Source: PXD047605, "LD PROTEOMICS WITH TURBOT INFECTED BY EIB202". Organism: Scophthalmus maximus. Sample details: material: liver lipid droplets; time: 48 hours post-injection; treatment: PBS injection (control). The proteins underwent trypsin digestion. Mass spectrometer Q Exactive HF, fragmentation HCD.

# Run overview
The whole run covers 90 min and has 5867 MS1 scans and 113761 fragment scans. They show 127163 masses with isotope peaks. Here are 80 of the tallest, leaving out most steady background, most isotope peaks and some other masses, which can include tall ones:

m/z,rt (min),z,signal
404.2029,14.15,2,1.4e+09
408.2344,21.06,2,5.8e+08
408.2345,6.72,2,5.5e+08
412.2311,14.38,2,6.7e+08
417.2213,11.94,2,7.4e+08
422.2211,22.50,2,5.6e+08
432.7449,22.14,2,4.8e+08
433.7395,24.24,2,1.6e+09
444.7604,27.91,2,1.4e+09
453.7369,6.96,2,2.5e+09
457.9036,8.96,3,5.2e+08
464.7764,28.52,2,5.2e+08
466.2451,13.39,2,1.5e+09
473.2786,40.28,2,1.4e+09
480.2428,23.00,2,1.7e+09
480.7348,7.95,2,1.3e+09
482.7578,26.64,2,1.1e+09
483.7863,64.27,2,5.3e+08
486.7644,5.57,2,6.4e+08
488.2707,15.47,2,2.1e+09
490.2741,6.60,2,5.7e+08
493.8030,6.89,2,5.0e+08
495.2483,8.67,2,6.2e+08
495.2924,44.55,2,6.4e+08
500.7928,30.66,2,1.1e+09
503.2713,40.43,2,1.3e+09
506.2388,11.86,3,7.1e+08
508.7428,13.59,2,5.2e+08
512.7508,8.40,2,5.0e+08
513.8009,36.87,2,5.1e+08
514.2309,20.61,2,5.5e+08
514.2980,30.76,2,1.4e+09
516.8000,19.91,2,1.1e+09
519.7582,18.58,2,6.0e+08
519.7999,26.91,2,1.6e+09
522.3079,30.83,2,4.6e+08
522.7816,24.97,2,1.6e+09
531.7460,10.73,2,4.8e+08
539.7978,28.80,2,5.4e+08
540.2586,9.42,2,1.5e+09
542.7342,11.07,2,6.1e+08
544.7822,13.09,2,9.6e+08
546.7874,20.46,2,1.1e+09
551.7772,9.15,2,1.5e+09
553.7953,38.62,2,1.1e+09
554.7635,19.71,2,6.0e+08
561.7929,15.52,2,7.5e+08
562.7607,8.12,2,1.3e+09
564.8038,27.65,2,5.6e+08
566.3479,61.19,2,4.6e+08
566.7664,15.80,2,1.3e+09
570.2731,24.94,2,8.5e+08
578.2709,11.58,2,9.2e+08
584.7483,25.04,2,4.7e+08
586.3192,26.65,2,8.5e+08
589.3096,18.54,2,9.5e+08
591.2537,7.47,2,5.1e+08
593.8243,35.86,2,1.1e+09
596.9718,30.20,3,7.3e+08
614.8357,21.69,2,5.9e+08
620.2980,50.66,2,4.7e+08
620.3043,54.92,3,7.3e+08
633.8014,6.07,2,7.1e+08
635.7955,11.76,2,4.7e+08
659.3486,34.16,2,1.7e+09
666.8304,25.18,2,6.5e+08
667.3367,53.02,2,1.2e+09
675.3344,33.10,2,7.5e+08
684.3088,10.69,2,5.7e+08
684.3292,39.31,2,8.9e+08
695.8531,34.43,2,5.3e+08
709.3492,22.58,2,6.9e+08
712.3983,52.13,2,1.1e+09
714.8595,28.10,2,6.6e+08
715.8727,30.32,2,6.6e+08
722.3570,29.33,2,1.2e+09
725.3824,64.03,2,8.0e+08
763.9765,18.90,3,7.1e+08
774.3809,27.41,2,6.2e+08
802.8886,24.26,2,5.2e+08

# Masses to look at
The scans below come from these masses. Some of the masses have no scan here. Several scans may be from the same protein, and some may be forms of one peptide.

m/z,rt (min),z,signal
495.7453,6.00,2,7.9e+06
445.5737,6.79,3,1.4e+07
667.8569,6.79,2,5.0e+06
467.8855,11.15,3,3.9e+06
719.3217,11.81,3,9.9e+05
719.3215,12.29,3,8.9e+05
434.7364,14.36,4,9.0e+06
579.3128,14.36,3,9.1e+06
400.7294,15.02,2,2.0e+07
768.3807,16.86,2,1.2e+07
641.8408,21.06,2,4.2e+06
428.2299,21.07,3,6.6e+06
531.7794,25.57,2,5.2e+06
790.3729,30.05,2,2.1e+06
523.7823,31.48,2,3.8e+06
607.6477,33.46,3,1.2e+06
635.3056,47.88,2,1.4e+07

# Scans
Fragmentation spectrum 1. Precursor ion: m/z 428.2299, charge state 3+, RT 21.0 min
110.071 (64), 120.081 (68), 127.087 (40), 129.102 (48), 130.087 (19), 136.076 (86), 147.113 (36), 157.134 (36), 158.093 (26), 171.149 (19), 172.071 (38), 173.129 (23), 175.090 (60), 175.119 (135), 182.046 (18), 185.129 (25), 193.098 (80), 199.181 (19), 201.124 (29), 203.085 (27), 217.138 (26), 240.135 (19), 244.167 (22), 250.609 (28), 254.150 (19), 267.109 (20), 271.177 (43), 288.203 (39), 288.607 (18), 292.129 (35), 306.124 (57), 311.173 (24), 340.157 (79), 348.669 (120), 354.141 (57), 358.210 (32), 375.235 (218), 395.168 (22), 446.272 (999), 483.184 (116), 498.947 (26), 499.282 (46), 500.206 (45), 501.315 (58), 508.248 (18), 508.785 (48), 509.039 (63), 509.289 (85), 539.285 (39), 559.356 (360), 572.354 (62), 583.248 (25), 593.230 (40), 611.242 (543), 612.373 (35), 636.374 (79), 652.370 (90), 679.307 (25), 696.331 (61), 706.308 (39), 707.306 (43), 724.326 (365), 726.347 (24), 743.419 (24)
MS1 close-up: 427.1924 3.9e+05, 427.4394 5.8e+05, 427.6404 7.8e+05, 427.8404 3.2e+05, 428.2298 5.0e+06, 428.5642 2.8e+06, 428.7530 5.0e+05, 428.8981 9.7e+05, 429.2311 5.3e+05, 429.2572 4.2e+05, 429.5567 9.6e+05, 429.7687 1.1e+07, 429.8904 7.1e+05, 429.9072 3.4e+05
Annotation: 110.071 is imm. H, 157.134 is int IA-CO, 158.093 is y1-NH3, 173.129 is int SL-CO, 175.119 is y1, 185.129 is int IA, 201.124 is int SL, 267.109 is int HE, 271.177 is y2-NH3, 288.203 is y2, 306.124 is b5++, 354.141 is b3, 358.210 is y3-NH3, 375.235 is y3, 395.168 is int HEQ, 446.272 is y4, 483.184 is b4, 508.248 is int HEQI, 559.356 is y5, 583.248 is a5, 593.230 is b5-H2O, 611.242 is b5, 696.331 is a6, 707.306 is b6-NH3, 724.326 is b6
Match: TDHEQIIASLR, 99%
Protein: IF rod domain-containing protein (F2P81_015941, A0A6A4S852)

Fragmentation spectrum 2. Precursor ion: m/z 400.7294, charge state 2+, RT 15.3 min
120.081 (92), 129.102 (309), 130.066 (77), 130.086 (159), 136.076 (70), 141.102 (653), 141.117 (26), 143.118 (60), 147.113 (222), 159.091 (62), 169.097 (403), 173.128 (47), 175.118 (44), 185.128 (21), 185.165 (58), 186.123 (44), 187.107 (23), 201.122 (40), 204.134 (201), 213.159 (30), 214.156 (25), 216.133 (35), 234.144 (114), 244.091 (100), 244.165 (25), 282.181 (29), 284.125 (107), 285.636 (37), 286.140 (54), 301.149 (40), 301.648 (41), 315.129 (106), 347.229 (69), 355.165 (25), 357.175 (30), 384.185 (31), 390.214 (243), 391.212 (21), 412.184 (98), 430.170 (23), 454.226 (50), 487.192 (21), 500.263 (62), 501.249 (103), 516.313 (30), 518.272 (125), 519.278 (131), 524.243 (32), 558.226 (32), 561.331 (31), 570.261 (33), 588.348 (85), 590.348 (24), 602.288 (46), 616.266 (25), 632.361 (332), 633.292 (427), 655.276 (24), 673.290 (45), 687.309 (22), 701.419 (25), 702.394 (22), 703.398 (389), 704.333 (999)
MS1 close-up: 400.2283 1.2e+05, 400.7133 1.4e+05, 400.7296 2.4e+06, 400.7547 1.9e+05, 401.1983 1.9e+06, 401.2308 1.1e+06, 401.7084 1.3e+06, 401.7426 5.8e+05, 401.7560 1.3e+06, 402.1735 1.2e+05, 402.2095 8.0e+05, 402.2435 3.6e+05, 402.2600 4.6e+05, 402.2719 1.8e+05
Annotation: 129.102 is y1-H2O, 130.086 is y1-NH3, 141.102 is a2, 147.113 is y1, 169.097 is b2, 216.133 is y2-H2O, 234.144 is y2, 282.181 is b3, 286.140 is int LGD, 347.229 is y3, 357.175 is int ALGD, 454.226 is b5, 519.278 is y5, 632.361 is y6, 703.398 is y7
Match: PALGDLSK, 99%
Protein: IF rod domain-containing protein (F2P81_015941, A0A6A4S852)

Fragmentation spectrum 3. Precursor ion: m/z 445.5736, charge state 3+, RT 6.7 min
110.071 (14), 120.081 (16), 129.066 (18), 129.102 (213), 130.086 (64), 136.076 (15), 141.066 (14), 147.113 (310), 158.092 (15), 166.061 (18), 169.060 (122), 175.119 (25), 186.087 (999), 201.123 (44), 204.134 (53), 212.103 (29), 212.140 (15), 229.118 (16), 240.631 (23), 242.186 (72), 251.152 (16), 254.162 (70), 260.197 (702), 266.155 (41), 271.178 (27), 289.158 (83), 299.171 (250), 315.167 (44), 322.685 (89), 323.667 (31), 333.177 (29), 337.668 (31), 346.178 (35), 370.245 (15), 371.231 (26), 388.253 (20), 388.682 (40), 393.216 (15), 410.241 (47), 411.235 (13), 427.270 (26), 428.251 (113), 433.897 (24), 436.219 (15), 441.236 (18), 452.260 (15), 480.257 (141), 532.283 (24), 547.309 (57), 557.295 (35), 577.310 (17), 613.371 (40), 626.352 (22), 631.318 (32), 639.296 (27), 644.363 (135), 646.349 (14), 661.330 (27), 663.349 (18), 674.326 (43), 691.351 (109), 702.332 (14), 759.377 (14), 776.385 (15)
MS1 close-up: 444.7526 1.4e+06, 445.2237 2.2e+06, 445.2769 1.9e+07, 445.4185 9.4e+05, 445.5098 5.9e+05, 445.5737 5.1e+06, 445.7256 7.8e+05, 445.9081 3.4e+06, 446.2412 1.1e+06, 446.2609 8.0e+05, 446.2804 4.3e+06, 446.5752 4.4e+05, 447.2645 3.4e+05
Annotation: 129.102 is y1-H2O, 130.086 is y1-NH3, 147.113 is y1, 204.134 is y2, 240.631 is b4++, 254.162 is b2, 289.158 is b5++, 315.167 is y3-H2O, 322.685 is y6++, 333.177 is y3, 337.668 is b6-NH3++, 346.178 is b6++, 428.251 is y4-H2O, 441.236 is int PTIE, 452.260 is a4, 480.257 is b4, 547.309 is y5, 577.310 is b5, 626.352 is y6-H2O, 644.363 is y6, 674.326 is b6-NH3, 691.351 is b6
Match: PRPEPNPTIEGK, 99%
Protein: IF rod domain-containing protein (F2P81_015941, A0A6A4S852)

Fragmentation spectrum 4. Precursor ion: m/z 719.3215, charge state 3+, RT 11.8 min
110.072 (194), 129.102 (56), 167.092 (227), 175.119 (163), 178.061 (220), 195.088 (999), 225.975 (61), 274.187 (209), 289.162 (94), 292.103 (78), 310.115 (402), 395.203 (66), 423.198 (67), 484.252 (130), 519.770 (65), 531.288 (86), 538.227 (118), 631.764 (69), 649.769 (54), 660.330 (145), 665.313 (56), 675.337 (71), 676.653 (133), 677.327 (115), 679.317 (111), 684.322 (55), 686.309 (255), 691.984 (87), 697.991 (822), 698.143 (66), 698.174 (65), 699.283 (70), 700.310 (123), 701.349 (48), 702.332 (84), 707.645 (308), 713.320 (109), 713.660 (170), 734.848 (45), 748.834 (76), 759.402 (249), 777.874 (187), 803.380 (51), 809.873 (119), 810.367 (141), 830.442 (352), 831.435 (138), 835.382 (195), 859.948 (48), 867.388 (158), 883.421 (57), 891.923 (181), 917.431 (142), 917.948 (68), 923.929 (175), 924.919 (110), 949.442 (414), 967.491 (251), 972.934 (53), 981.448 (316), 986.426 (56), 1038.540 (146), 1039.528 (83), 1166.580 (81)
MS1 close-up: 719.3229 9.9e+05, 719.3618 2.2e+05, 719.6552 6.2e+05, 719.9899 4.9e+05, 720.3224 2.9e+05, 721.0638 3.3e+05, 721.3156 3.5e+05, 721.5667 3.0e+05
Annotation: 110.072 is imm. H, 167.092 is a2, 175.119 is y1, 195.088 is b2, 274.187 is y2, 292.103 is b3-H2O, 310.115 is b3, 395.203 is a4, 423.198 is b4, 484.252 is y8++, 519.770 is y9++, 531.288 is y4, 538.227 is b5, 660.330 is y5, 684.322 is y12-NH3++, 697.991 is precursor-CH4SO+++, 699.283 is b13++, 700.310 is y18+++, 713.320 is precursor-H2O+++, 713.660 is precursor-H2O+++ isotope, 759.402 is y6, 777.874 is y14-CH4SO++, 809.873 is y14++, 810.367 is y14++ isotope, 830.442 is y7, 835.382 is y15-CH4SO++, 867.388 is y15++, 891.923 is y16-CH4SO++, 923.929 is y16++, 949.442 is y17-CH4SO++, 967.491 is y8, 972.934 is y17-NH3++, 981.448 is y17++, 1038.540 is y9, 1166.580 is y10
Match: GHDLDSM[Oxidation]M[Oxidation]AQAHAVEQEVR, 99%
Protein: IF rod domain-containing protein (F2P81_015941, A0A6A4S852)

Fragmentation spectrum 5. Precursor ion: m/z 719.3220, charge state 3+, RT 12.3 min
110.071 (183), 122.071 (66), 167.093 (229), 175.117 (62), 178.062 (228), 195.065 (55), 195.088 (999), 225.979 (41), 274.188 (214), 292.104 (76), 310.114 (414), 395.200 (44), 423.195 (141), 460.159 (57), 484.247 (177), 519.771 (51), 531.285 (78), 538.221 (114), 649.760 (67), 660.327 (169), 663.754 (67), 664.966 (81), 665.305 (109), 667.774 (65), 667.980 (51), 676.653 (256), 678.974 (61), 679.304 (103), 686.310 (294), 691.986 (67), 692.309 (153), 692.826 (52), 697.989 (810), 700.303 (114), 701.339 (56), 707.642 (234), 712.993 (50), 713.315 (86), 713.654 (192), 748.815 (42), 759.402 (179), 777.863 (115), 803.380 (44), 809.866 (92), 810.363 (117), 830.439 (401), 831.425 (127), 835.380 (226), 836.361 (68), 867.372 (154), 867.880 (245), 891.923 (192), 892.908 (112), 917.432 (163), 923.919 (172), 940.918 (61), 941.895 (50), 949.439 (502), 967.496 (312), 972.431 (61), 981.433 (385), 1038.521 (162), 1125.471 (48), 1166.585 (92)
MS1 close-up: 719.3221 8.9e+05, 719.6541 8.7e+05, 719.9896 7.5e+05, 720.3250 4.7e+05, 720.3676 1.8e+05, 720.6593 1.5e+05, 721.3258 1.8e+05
The same precursor as scan 4 and at about the same time. The peaks in common include that scan's y8++, y9, y9++, y10, y14++, y15++, y16++ and y17++.
Annotation: 110.071 is imm. H, 167.093 is a2, 175.117 is y1, 195.088 is b2, 274.188 is y2, 292.104 is b3-H2O, 310.114 is b3, 395.200 is a4, 423.195 is b4, 460.159 is b8++, 484.247 is y8++, 519.771 is y9++, 531.285 is y4, 538.221 is b5, 660.327 is y5, 663.754 is b12++, 692.826 is y12++, 697.989 is precursor-CH4SO+++, 713.315 is precursor-H2O+++, 713.654 is precursor-NH3+++, 748.815 is b14++, 759.402 is y6, 777.863 is y14-CH4SO++, 809.866 is y14++, 810.363 is y14++ isotope, 830.439 is y7, 835.380 is y15-CH4SO++, 867.372 is y15++, 867.880 is y15++ isotope, 891.923 is y16-CH4SO++, 923.919 is y16++, 941.895 is b17++, 949.439 is y17-CH4SO++, 967.496 is y8, 972.431 is y17-H2O++, 981.433 is y17++, 1038.521 is y9, 1166.585 is y10
Match: GHDLDSM[Oxidation]M[Oxidation]AQAHAVEQEVR, 99%
Protein: IF rod domain-containing protein (F2P81_015941, A0A6A4S852)

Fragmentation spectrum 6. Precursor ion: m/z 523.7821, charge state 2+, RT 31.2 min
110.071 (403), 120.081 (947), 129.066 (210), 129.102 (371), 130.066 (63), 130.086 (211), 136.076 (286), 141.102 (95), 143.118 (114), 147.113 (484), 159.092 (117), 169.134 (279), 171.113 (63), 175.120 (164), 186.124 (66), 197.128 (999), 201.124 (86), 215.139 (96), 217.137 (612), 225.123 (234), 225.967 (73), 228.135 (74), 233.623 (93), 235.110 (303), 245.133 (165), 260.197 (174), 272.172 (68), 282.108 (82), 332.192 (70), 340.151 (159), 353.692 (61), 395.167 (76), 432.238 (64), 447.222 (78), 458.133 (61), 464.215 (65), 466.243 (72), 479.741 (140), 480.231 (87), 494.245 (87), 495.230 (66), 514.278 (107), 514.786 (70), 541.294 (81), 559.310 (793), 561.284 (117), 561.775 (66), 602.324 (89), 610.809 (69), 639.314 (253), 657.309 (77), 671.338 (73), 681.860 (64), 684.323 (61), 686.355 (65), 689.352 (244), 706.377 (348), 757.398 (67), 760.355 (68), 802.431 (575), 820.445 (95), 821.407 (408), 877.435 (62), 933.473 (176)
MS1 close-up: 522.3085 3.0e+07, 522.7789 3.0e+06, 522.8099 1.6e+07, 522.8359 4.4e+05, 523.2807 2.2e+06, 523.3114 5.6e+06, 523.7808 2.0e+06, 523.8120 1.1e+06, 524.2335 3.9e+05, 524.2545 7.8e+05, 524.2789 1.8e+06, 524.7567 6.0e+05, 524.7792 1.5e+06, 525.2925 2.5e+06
Annotation: 129.102 is y1-H2O, 130.086 is y1-NH3, 147.113 is y1, 201.124 is y2-NH3, 217.137 is a2, 245.133 is b2, 332.192 is y3, 447.222 is y4, 514.786 is precursor-H2O++, 671.338 is y6-H2O, 689.352 is y6, 802.431 is y7, 933.473 is y8
Match: IMLEIDNAK, 99%
Protein: IF rod domain-containing protein (F2P81_015941, A0A6A4S852)

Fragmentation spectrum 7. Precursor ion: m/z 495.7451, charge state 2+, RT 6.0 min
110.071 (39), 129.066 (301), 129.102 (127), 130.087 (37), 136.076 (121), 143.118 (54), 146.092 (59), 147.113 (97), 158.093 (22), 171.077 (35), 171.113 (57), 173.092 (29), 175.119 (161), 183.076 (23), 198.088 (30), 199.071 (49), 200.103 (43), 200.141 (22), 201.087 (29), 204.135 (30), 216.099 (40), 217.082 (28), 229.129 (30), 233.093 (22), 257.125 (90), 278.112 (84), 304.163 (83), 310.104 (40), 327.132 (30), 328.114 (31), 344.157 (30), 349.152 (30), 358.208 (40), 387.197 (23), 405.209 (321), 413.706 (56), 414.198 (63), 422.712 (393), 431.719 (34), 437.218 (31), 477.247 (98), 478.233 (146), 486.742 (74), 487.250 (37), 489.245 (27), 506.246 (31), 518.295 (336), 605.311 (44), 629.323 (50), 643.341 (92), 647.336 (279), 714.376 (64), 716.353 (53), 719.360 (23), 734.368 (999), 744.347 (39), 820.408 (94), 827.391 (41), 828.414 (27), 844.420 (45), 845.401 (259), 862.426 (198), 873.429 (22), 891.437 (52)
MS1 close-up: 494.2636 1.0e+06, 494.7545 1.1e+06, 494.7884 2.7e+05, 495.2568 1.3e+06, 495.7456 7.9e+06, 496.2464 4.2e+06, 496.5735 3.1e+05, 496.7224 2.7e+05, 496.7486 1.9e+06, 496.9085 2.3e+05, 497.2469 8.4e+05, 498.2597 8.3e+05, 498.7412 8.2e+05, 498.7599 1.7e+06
Annotation: 129.066 is b2, 158.093 is y1-NH3, 175.119 is y1, 198.088 is int QS-H2O, 199.071 is int SE-H2O, 200.103 is int AQ, 216.099 is int QS, 217.082 is int SE, 229.129 is a3, 257.125 is b3, 304.163 is y2, 327.132 is b4-NH3, 344.157 is b4, 387.197 is y3-H2O, 405.209 is y3, 422.712 is y7-H2O++, 431.719 is y7++, 486.742 is precursor-H2O++, 518.295 is y4, 629.323 is y5-H2O, 647.336 is y5, 716.353 is y6-H2O, 734.368 is y6, 844.420 is y7-H2O, 845.401 is y7-NH3, 862.426 is y7
Match: GAQSELTER, 98%
Protein: IF rod domain-containing protein (F2P81_015941, A0A6A4S852)
Probable second peptide in the scan: VATNVEETK [z=2] - 147.113 is y1, 171.113 is b2, 506.246 is y4, 605.311 is y5, 719.360 is y6, 820.408 is y7, 891.437 is y8

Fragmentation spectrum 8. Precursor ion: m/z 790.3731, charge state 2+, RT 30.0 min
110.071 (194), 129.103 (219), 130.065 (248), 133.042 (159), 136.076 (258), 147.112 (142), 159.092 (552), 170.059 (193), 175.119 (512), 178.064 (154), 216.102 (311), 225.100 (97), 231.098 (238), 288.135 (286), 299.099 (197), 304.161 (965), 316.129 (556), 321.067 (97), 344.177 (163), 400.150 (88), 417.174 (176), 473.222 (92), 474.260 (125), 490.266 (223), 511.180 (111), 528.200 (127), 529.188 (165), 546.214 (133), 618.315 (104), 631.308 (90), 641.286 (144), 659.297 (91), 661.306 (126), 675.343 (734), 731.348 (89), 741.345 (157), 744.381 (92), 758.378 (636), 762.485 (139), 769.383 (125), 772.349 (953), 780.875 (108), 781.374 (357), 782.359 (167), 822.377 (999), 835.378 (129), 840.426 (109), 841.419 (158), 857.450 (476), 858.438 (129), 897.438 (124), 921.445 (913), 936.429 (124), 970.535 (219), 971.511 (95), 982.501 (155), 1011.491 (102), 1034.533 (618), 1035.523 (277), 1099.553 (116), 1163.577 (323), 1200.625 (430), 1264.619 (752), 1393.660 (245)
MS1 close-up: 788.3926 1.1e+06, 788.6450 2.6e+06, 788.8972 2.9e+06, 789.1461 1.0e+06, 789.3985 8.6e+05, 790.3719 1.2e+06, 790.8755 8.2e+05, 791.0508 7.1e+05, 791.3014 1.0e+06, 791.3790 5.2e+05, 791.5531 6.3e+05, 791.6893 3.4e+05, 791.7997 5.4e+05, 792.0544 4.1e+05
Annotation: 159.092 is imm. W, 175.119 is y1, 231.098 is int ET, 288.135 is a2, 304.161 is y2, 316.129 is b2, 417.174 is b3, 473.222 is int ETEL, 490.266 is y4, 528.200 is b4-H2O, 546.214 is b4, 618.315 is y5, 631.308 is a5, 641.286 is b5-H2O, 659.297 is b5, 675.343 is y6, 758.378 is b6, 781.374 is precursor-H2O++, 822.377 is y7, 857.450 is y8-CH4SO, 921.445 is y8, 970.535 is y9-CH4SO, 1034.533 is y9, 1163.577 is y10, 1200.625 is y11-CH4SO, 1264.619 is y11, 1393.660 is y12
Match: WETELVM[Oxidation]GQSVER, 99%
Protein: IF rod domain-containing protein (F2P81_015941, A0A6A4S852)

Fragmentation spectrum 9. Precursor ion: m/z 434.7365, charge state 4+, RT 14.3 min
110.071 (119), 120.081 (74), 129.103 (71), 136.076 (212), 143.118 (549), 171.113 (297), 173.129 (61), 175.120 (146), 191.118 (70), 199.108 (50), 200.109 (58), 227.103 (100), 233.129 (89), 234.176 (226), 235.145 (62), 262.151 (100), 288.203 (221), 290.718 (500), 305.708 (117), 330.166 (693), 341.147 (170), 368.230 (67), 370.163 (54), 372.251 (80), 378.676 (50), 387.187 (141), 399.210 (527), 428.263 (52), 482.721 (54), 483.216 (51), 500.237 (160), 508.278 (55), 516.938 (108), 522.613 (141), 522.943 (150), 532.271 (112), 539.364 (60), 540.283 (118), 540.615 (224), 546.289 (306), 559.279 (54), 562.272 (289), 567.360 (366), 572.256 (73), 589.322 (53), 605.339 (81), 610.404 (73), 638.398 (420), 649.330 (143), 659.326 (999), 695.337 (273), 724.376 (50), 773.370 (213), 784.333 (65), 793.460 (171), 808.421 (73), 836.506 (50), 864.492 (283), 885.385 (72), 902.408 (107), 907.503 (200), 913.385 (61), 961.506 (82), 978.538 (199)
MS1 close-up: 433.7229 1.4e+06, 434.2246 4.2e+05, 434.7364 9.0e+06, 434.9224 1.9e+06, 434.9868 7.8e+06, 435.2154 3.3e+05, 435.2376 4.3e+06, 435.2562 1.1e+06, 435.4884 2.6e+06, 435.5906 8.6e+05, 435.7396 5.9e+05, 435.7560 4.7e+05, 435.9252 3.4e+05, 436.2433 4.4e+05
Annotation: 110.071 is imm. H, 136.076 is imm. Y, 143.118 is a2, 171.113 is b2, 175.120 is y1, 199.108 is int PE-CO, 200.109 is y3++, 227.103 is int PE, 262.151 is y2, 330.166 is y5++, 341.147 is int PEN, 378.676 is y6-NH3++, 387.187 is y6++, 399.210 is y3, 428.263 is int ATVR, 500.237 is y8++, 522.613 is y13+++, 522.943 is y13+++ isotope, 546.289 is y14+++, 562.272 is y4, 659.326 is y5, 724.376 is y12-NH3++, 773.370 is y6, 885.385 is y7-NH3, 902.408 is y7
Match: VATVRPLPENPYHSR, 99%
Protein: IF rod domain-containing protein (F2P81_015941, A0A6A4S852)

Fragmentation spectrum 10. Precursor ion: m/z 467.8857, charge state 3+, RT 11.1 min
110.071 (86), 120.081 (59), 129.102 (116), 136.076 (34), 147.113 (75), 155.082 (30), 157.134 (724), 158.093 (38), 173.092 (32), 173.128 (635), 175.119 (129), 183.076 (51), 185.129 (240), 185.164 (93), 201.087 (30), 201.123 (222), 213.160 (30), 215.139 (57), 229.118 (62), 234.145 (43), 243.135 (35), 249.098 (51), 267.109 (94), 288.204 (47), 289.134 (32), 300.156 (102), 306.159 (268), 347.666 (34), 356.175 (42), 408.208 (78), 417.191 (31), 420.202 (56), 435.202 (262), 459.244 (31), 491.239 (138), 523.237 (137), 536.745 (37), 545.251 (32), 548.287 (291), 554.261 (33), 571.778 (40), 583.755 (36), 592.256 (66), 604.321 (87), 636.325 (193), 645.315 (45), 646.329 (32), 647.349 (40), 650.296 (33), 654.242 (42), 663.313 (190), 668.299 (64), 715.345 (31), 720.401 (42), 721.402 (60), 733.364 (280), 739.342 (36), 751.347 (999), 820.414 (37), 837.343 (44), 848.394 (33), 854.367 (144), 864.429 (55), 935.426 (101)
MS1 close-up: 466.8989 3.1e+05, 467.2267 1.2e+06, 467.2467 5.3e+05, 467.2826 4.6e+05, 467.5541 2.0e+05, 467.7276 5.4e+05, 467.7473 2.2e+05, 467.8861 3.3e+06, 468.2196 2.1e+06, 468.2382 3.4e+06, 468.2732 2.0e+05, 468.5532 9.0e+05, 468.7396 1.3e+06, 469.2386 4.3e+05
Annotation: 110.071 is imm. H, 158.093 is y1-NH3, 173.128 is a2, 175.119 is y1, 201.123 is b2, 289.134 is y2-NH3, 306.159 is y2, 417.191 is y3-H2O, 435.202 is y3, 536.745 is y9++, 548.287 is y4, 554.261 is b5, 650.296 is b6-H2O, 663.313 is y5, 668.299 is b6, 739.342 is b7, 837.343 is b8-NH3, 848.394 is y7, 854.367 is b8, 935.426 is y8
Match: SLEHSNADLEMR, 99%
Protein: IF rod domain-containing protein (F2P81_015941, A0A6A4S852)
Probable second peptide in the scan: ALDLDSSSK [z=2] - 147.113 is y1, 185.129 is b2, 234.145 is y2, 300.156 is b3, 408.208 is y4, 523.237 is y5, 636.325 is y6, 751.347 is y7, 864.429 is y8

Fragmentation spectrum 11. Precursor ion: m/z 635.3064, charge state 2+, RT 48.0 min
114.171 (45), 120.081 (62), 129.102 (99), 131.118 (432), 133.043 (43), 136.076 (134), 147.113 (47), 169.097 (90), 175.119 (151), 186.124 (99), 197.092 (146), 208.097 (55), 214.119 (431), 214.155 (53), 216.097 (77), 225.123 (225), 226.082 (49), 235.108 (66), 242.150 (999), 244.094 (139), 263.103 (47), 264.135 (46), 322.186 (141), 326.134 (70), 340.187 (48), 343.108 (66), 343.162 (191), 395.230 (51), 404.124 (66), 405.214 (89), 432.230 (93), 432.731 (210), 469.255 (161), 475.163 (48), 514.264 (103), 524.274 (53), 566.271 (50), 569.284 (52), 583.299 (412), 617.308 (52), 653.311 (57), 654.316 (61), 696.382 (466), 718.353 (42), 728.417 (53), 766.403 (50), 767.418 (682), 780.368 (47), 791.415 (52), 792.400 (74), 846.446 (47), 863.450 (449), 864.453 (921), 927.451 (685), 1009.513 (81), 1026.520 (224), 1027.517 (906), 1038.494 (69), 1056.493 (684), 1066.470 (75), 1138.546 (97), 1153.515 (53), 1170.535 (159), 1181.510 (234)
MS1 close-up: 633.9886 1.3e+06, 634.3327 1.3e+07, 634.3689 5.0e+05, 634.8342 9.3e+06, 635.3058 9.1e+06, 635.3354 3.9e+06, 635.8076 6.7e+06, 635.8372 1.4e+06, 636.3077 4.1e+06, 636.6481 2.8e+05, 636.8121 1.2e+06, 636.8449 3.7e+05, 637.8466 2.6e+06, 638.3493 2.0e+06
Annotation: 120.081 is imm. F, 133.043 is imm. C(cam), 175.119 is y1, 186.124 is a2, 197.092 is b2-NH3, 214.119 is b2, 216.097 is int NE-CO, 226.082 is int NE-H2O, 244.094 is int NE, 322.186 is y2, 326.134 is b3-NH3, 343.162 is b3, 404.124 is int NEC[Carbamidomethyl], 469.255 is y3, 475.163 is int NEC[Carbamidomethyl]A, 566.271 is y4-NH3, 583.299 is y4, 696.382 is y5, 767.418 is y6, 927.451 is y7, 1056.493 is y8, 1153.515 is y9-NH3, 1170.535 is y9
Match: VNEC[Carbamidomethyl]ALNFFR, 99%
Protein: IF rod domain-containing protein (F2P81_015941, A0A6A4S852)
Probable second peptide in the scan: LQYPLEEFTK [z=2] - 147.113 is y1, 242.150 is b2, 395.230 is y3, 405.214 is b3, 524.274 is y4, 653.311 is y5, 766.403 is y6, 863.450 is y7, 1026.520 is y8

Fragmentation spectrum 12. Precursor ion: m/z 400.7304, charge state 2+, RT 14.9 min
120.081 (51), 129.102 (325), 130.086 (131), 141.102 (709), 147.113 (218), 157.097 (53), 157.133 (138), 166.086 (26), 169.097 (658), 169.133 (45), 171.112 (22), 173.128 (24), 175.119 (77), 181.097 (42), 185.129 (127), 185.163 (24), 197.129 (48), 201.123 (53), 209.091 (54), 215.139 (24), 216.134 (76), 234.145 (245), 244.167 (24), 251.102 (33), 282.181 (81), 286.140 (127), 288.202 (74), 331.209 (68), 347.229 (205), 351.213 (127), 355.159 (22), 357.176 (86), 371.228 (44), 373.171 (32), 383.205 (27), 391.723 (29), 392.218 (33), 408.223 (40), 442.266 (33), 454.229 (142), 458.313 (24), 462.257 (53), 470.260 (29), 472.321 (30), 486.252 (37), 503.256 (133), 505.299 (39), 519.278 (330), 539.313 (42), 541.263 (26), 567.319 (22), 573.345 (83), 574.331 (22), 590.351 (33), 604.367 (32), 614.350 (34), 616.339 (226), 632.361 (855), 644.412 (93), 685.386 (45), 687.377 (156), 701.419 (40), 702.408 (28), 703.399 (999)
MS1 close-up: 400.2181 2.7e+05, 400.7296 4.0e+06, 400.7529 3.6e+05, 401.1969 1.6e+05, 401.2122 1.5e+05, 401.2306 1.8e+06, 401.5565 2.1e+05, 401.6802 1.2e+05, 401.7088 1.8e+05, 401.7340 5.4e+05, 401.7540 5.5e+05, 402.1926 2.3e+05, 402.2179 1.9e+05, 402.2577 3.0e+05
Same precursor as scan 2 and at about the same time. The peaks in common include scan 2's b3, b5, y1, y2, y3, y5, y6 and y7.
Annotation: 129.102 is y1-H2O, 130.086 is y1-NH3, 141.102 is a2, 147.113 is y1, 157.133 is int AL-CO, 169.097 is b2, 171.112 is int LG, 173.128 is int LS-CO, 185.129 is int AL, 201.123 is int LS, 216.134 is y2-H2O, 234.145 is y2, 282.181 is b3, 286.140 is int LGD, 347.229 is y3, 357.176 is int ALGD, 373.171 is int GDLS, 391.723 is precursor-H2O++, 392.218 is precursor-NH3++, 454.229 is b5, 462.257 is y4, 519.278 is y5, 567.319 is b6, 614.350 is y6-H2O, 632.361 is y6, 685.386 is y7-H2O, 703.399 is y7
Match: PALGDLSK, 99%
Protein: IF rod domain-containing protein (F2P81_015941, A0A6A4S852)

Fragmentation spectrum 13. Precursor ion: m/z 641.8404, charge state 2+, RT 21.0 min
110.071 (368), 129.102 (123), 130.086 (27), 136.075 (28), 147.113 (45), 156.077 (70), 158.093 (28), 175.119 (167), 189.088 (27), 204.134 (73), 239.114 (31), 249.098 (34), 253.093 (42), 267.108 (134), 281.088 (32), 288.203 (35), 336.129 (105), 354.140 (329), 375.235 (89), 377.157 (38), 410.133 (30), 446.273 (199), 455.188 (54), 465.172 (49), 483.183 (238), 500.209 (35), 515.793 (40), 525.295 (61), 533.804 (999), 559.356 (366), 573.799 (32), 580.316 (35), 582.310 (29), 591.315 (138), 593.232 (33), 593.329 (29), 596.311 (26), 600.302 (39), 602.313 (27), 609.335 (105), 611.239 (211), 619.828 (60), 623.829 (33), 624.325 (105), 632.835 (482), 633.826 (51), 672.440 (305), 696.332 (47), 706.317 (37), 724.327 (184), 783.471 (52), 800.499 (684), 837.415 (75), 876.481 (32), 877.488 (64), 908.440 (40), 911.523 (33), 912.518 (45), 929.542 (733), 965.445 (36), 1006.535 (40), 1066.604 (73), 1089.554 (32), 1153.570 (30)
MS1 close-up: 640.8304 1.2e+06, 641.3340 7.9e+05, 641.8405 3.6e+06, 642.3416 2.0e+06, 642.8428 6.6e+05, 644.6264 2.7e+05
The same neutral mass as scan 1, in a different charge state and at about the same time. Recurring here: that scan's b4, b5, b6, y1, y2, y3, y4 and y5.
Annotation: 110.071 is imm. H, 158.093 is y1-NH3, 175.119 is y1, 189.088 is a2, 239.114 is int HE-CO, 249.098 is int HE-H2O, 253.093 is int DH, 267.108 is int HE, 288.203 is y2, 336.129 is b3-H2O, 354.140 is b3, 375.235 is y3, 446.273 is y4, 455.188 is a4, 465.172 is b4-H2O, 483.183 is b4, 525.295 is y9-NH3++, 533.804 is y9++, 559.356 is y5, 582.310 is y10-H2O++, 591.315 is y10++, 593.232 is b5-H2O, 611.239 is b5, 632.835 is precursor-H2O++, 672.440 is y6, 696.332 is a6, 706.317 is b6-H2O, 724.327 is b6, 783.471 is y7-NH3, 800.499 is y7, 837.415 is b7, 908.440 is b8, 911.523 is y8-H2O, 912.518 is y8-NH3, 929.542 is y8, 1066.604 is y9
Match: TDHEQIIASLR, 99%
Protein: IF rod domain-containing protein (F2P81_015941, A0A6A4S852)

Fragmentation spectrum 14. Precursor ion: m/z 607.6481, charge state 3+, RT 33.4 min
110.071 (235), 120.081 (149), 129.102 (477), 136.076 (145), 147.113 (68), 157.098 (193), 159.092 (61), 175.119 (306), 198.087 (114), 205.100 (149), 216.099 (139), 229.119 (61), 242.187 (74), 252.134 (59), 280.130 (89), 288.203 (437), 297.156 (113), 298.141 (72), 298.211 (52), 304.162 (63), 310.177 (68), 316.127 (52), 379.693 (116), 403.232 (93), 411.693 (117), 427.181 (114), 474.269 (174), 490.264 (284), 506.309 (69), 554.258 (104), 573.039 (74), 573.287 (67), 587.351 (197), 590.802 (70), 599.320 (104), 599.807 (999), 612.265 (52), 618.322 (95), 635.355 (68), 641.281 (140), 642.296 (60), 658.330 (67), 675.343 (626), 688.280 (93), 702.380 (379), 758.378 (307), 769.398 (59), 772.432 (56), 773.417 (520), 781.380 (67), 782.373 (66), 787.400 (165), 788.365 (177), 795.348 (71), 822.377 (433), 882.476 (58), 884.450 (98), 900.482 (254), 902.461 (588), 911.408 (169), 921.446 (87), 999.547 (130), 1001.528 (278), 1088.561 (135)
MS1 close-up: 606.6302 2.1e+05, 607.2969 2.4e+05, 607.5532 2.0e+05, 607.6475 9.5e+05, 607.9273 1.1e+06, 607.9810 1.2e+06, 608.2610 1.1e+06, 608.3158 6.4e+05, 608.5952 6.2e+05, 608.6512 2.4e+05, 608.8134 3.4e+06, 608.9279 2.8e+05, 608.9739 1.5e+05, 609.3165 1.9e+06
Relative to scan 8, the neutral mass is about 241.19 Da heavier. Recurring here: that scan's y1, y2, y4, y5, y6, y7 and y8. Shifted by that mass: that scan's b4 to 787.400 (b6 here), b5 to 900.482 (b7 here), b6 to 999.547 (b8 here).
Annotation: 159.092 is imm. W, 175.119 is y1, 242.187 is b2, 304.162 is y2, 379.693 is y7-CH4SO++, 403.232 is y3, 411.693 is y7++, 490.264 is y4, 573.287 is y10-H2O++, 618.322 is y5, 675.343 is y6, 758.378 is y7-CH4SO, 787.400 is b6, 822.377 is y7, 882.476 is b7-H2O, 900.482 is b7, 921.446 is y8, 999.547 is b8
Match: IKWETELVM[Oxidation]GQSVER, 99%
Protein: IF rod domain-containing protein (F2P81_015941, A0A6A4S852)

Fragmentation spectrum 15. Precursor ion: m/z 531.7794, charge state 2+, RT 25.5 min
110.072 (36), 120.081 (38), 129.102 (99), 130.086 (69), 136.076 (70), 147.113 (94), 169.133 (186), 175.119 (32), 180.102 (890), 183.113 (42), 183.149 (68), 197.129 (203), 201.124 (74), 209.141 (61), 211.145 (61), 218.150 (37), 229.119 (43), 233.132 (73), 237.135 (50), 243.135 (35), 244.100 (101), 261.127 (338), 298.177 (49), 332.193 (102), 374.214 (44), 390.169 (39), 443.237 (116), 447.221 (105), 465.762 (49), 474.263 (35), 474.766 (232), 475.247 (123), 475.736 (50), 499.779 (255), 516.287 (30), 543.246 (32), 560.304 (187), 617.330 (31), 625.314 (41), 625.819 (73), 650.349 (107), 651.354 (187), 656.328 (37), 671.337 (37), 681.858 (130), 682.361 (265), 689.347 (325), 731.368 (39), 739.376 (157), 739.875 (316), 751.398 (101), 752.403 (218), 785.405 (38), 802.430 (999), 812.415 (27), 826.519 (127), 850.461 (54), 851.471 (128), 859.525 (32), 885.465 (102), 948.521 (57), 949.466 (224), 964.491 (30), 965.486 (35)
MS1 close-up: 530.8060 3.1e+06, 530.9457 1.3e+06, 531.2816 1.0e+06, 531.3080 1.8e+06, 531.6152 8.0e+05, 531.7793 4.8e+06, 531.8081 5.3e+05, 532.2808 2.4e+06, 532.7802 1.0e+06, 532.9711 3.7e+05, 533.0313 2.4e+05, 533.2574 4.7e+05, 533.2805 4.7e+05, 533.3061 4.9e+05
Against scan 6, this peptide measures about 15.99 Da heavier. Recurring here: that scan's y1, y3, y4, y6 and y7. Shifted by that mass: scan 6's b2 to 261.127, y8 to 949.466.
Annotation: 129.102 is y1-H2O, 130.086 is y1-NH3, 147.113 is y1, 197.129 is b2-CH4SO, 201.124 is y2-NH3, 218.150 is y2, 233.132 is a2, 261.127 is b2, 332.193 is y3, 374.214 is b3, 390.169 is int M[Oxidation]LE, 447.221 is y4, 499.779 is precursor-CH4SO++, 560.304 is y5, 671.337 is y6-H2O, 689.347 is y6, 731.368 is b6, 785.405 is y7-NH3, 802.430 is y7, 885.465 is y8-CH4SO, 949.466 is y8
Match: IM[Oxidation]LEIDNAK, 99%
Protein: IF rod domain-containing protein (F2P81_015941, A0A6A4S852)

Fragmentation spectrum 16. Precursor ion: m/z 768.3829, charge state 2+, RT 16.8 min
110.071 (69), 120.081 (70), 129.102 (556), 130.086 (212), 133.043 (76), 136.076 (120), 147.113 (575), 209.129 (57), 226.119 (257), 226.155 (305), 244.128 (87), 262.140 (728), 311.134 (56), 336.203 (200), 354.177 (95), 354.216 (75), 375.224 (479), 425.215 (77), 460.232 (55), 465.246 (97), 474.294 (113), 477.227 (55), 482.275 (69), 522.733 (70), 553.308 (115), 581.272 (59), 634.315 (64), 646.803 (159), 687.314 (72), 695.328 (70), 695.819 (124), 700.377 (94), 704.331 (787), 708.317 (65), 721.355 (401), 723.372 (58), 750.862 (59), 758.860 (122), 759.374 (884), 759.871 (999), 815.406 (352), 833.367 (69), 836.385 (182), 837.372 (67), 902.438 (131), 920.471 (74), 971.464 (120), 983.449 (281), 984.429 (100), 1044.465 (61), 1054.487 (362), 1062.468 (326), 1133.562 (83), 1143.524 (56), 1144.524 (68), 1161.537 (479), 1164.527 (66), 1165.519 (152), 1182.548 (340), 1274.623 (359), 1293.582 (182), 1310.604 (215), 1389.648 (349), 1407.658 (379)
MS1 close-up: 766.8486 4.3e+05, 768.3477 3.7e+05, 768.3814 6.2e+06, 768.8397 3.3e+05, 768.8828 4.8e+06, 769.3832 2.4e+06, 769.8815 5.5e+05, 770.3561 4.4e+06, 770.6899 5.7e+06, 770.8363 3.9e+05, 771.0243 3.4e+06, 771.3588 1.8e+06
Annotation: 120.081 is imm. F, 129.102 is y1-H2O, 130.086 is y1-NH3, 133.043 is imm. C(cam), 147.113 is y1, 209.129 is b2-NH3, 226.119 is int PQ, 226.155 is b2, 244.128 is y2-H2O, 262.140 is y2, 336.203 is b3-H2O, 354.177 is int PQQ, 354.216 is b3, 375.224 is y3, 425.215 is int PQQA, 465.246 is b4-NH3, 474.294 is y4, 482.275 is b4, 522.733 is b9-H2O++, 553.308 is b5, 581.272 is b10++, 646.803 is y11-H2O++, 687.314 is int PQQAFD, 695.328 is b12++, 695.819 is y12-NH3++, 700.377 is b6, 704.331 is y12++, 721.355 is y6, 759.374 is precursor-H2O++, 759.871 is precursor-NH3++, 815.406 is b7, 836.385 is y7, 902.438 is b8, 983.449 is y8, 1044.465 is b9-H2O, 1054.487 is y9, 1062.468 is b9, 1143.524 is b10-H2O, 1144.524 is b10-H2O isotope, 1161.537 is b10, 1164.527 is y10-H2O, 1165.519 is y10-NH3, 1182.548 is y10, 1274.623 is b11, 1293.582 is y11-NH3, 1310.604 is y11, 1389.648 is b12, 1407.658 is y12
Match: KPQQAFDSC[Carbamidomethyl]VLDK, 99%
Protein: IF rod domain-containing protein (F2P81_015941, A0A6A4S852)

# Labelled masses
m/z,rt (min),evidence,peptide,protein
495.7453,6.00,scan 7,GAQSELTER,IF rod domain-containing protein (A0A6A4S852)
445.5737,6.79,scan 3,PRPEPNPTIEGK,IF rod domain-containing protein (A0A6A4S852)
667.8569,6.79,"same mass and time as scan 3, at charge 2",PRPEPNPTIEGK,IF rod domain-containing protein (A0A6A4S852)
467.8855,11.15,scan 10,SLEHSNADLEMR,IF rod domain-containing protein (A0A6A4S852)
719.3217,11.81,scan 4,GHDLDSM[Oxidation]M[Oxidation]AQAHAVEQEVR,IF rod domain-containing protein (A0A6A4S852)
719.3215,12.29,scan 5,GHDLDSM[Oxidation]M[Oxidation]AQAHAVEQEVR,IF rod domain-containing protein (A0A6A4S852)
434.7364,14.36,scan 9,VATVRPLPENPYHSR,IF rod domain-containing protein (A0A6A4S852)
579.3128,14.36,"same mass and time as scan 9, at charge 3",VATVRPLPENPYHSR,IF rod domain-containing protein (A0A6A4S852)
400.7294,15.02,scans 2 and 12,PALGDLSK,IF rod domain-containing protein (A0A6A4S852)
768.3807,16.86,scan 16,KPQQAFDSC[Carbamidomethyl]VLDK,IF rod domain-containing protein (A0A6A4S852)
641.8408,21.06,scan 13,TDHEQIIASLR,IF rod domain-containing protein (A0A6A4S852)
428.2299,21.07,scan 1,TDHEQIIASLR,IF rod domain-containing protein (A0A6A4S852)
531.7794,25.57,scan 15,IM[Oxidation]LEIDNAK,IF rod domain-containing protein (A0A6A4S852)
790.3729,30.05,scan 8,WETELVM[Oxidation]GQSVER,IF rod domain-containing protein (A0A6A4S852)
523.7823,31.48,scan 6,IMLEIDNAK,IF rod domain-containing protein (A0A6A4S852)
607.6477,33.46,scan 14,IKWETELVM[Oxidation]GQSVER,IF rod domain-containing protein (A0A6A4S852)
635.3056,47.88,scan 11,VNEC[Carbamidomethyl]ALNFFR,IF rod domain-containing protein (A0A6A4S852)

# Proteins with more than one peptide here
- Scans 1, 2, 3, 4, 5, 6, 7, 8, 9, 10, 11, 12, 13, 14, 15 and 16: 12 peptides of IF rod domain-containing protein (F2P81_015941, A0A6A4S852). These scans cover residues 63-72, 102-114, 120-127, 131-157, 315-326, 338-356, 365-373, 381-395, 405-415 and 506-514 of its 651 residues.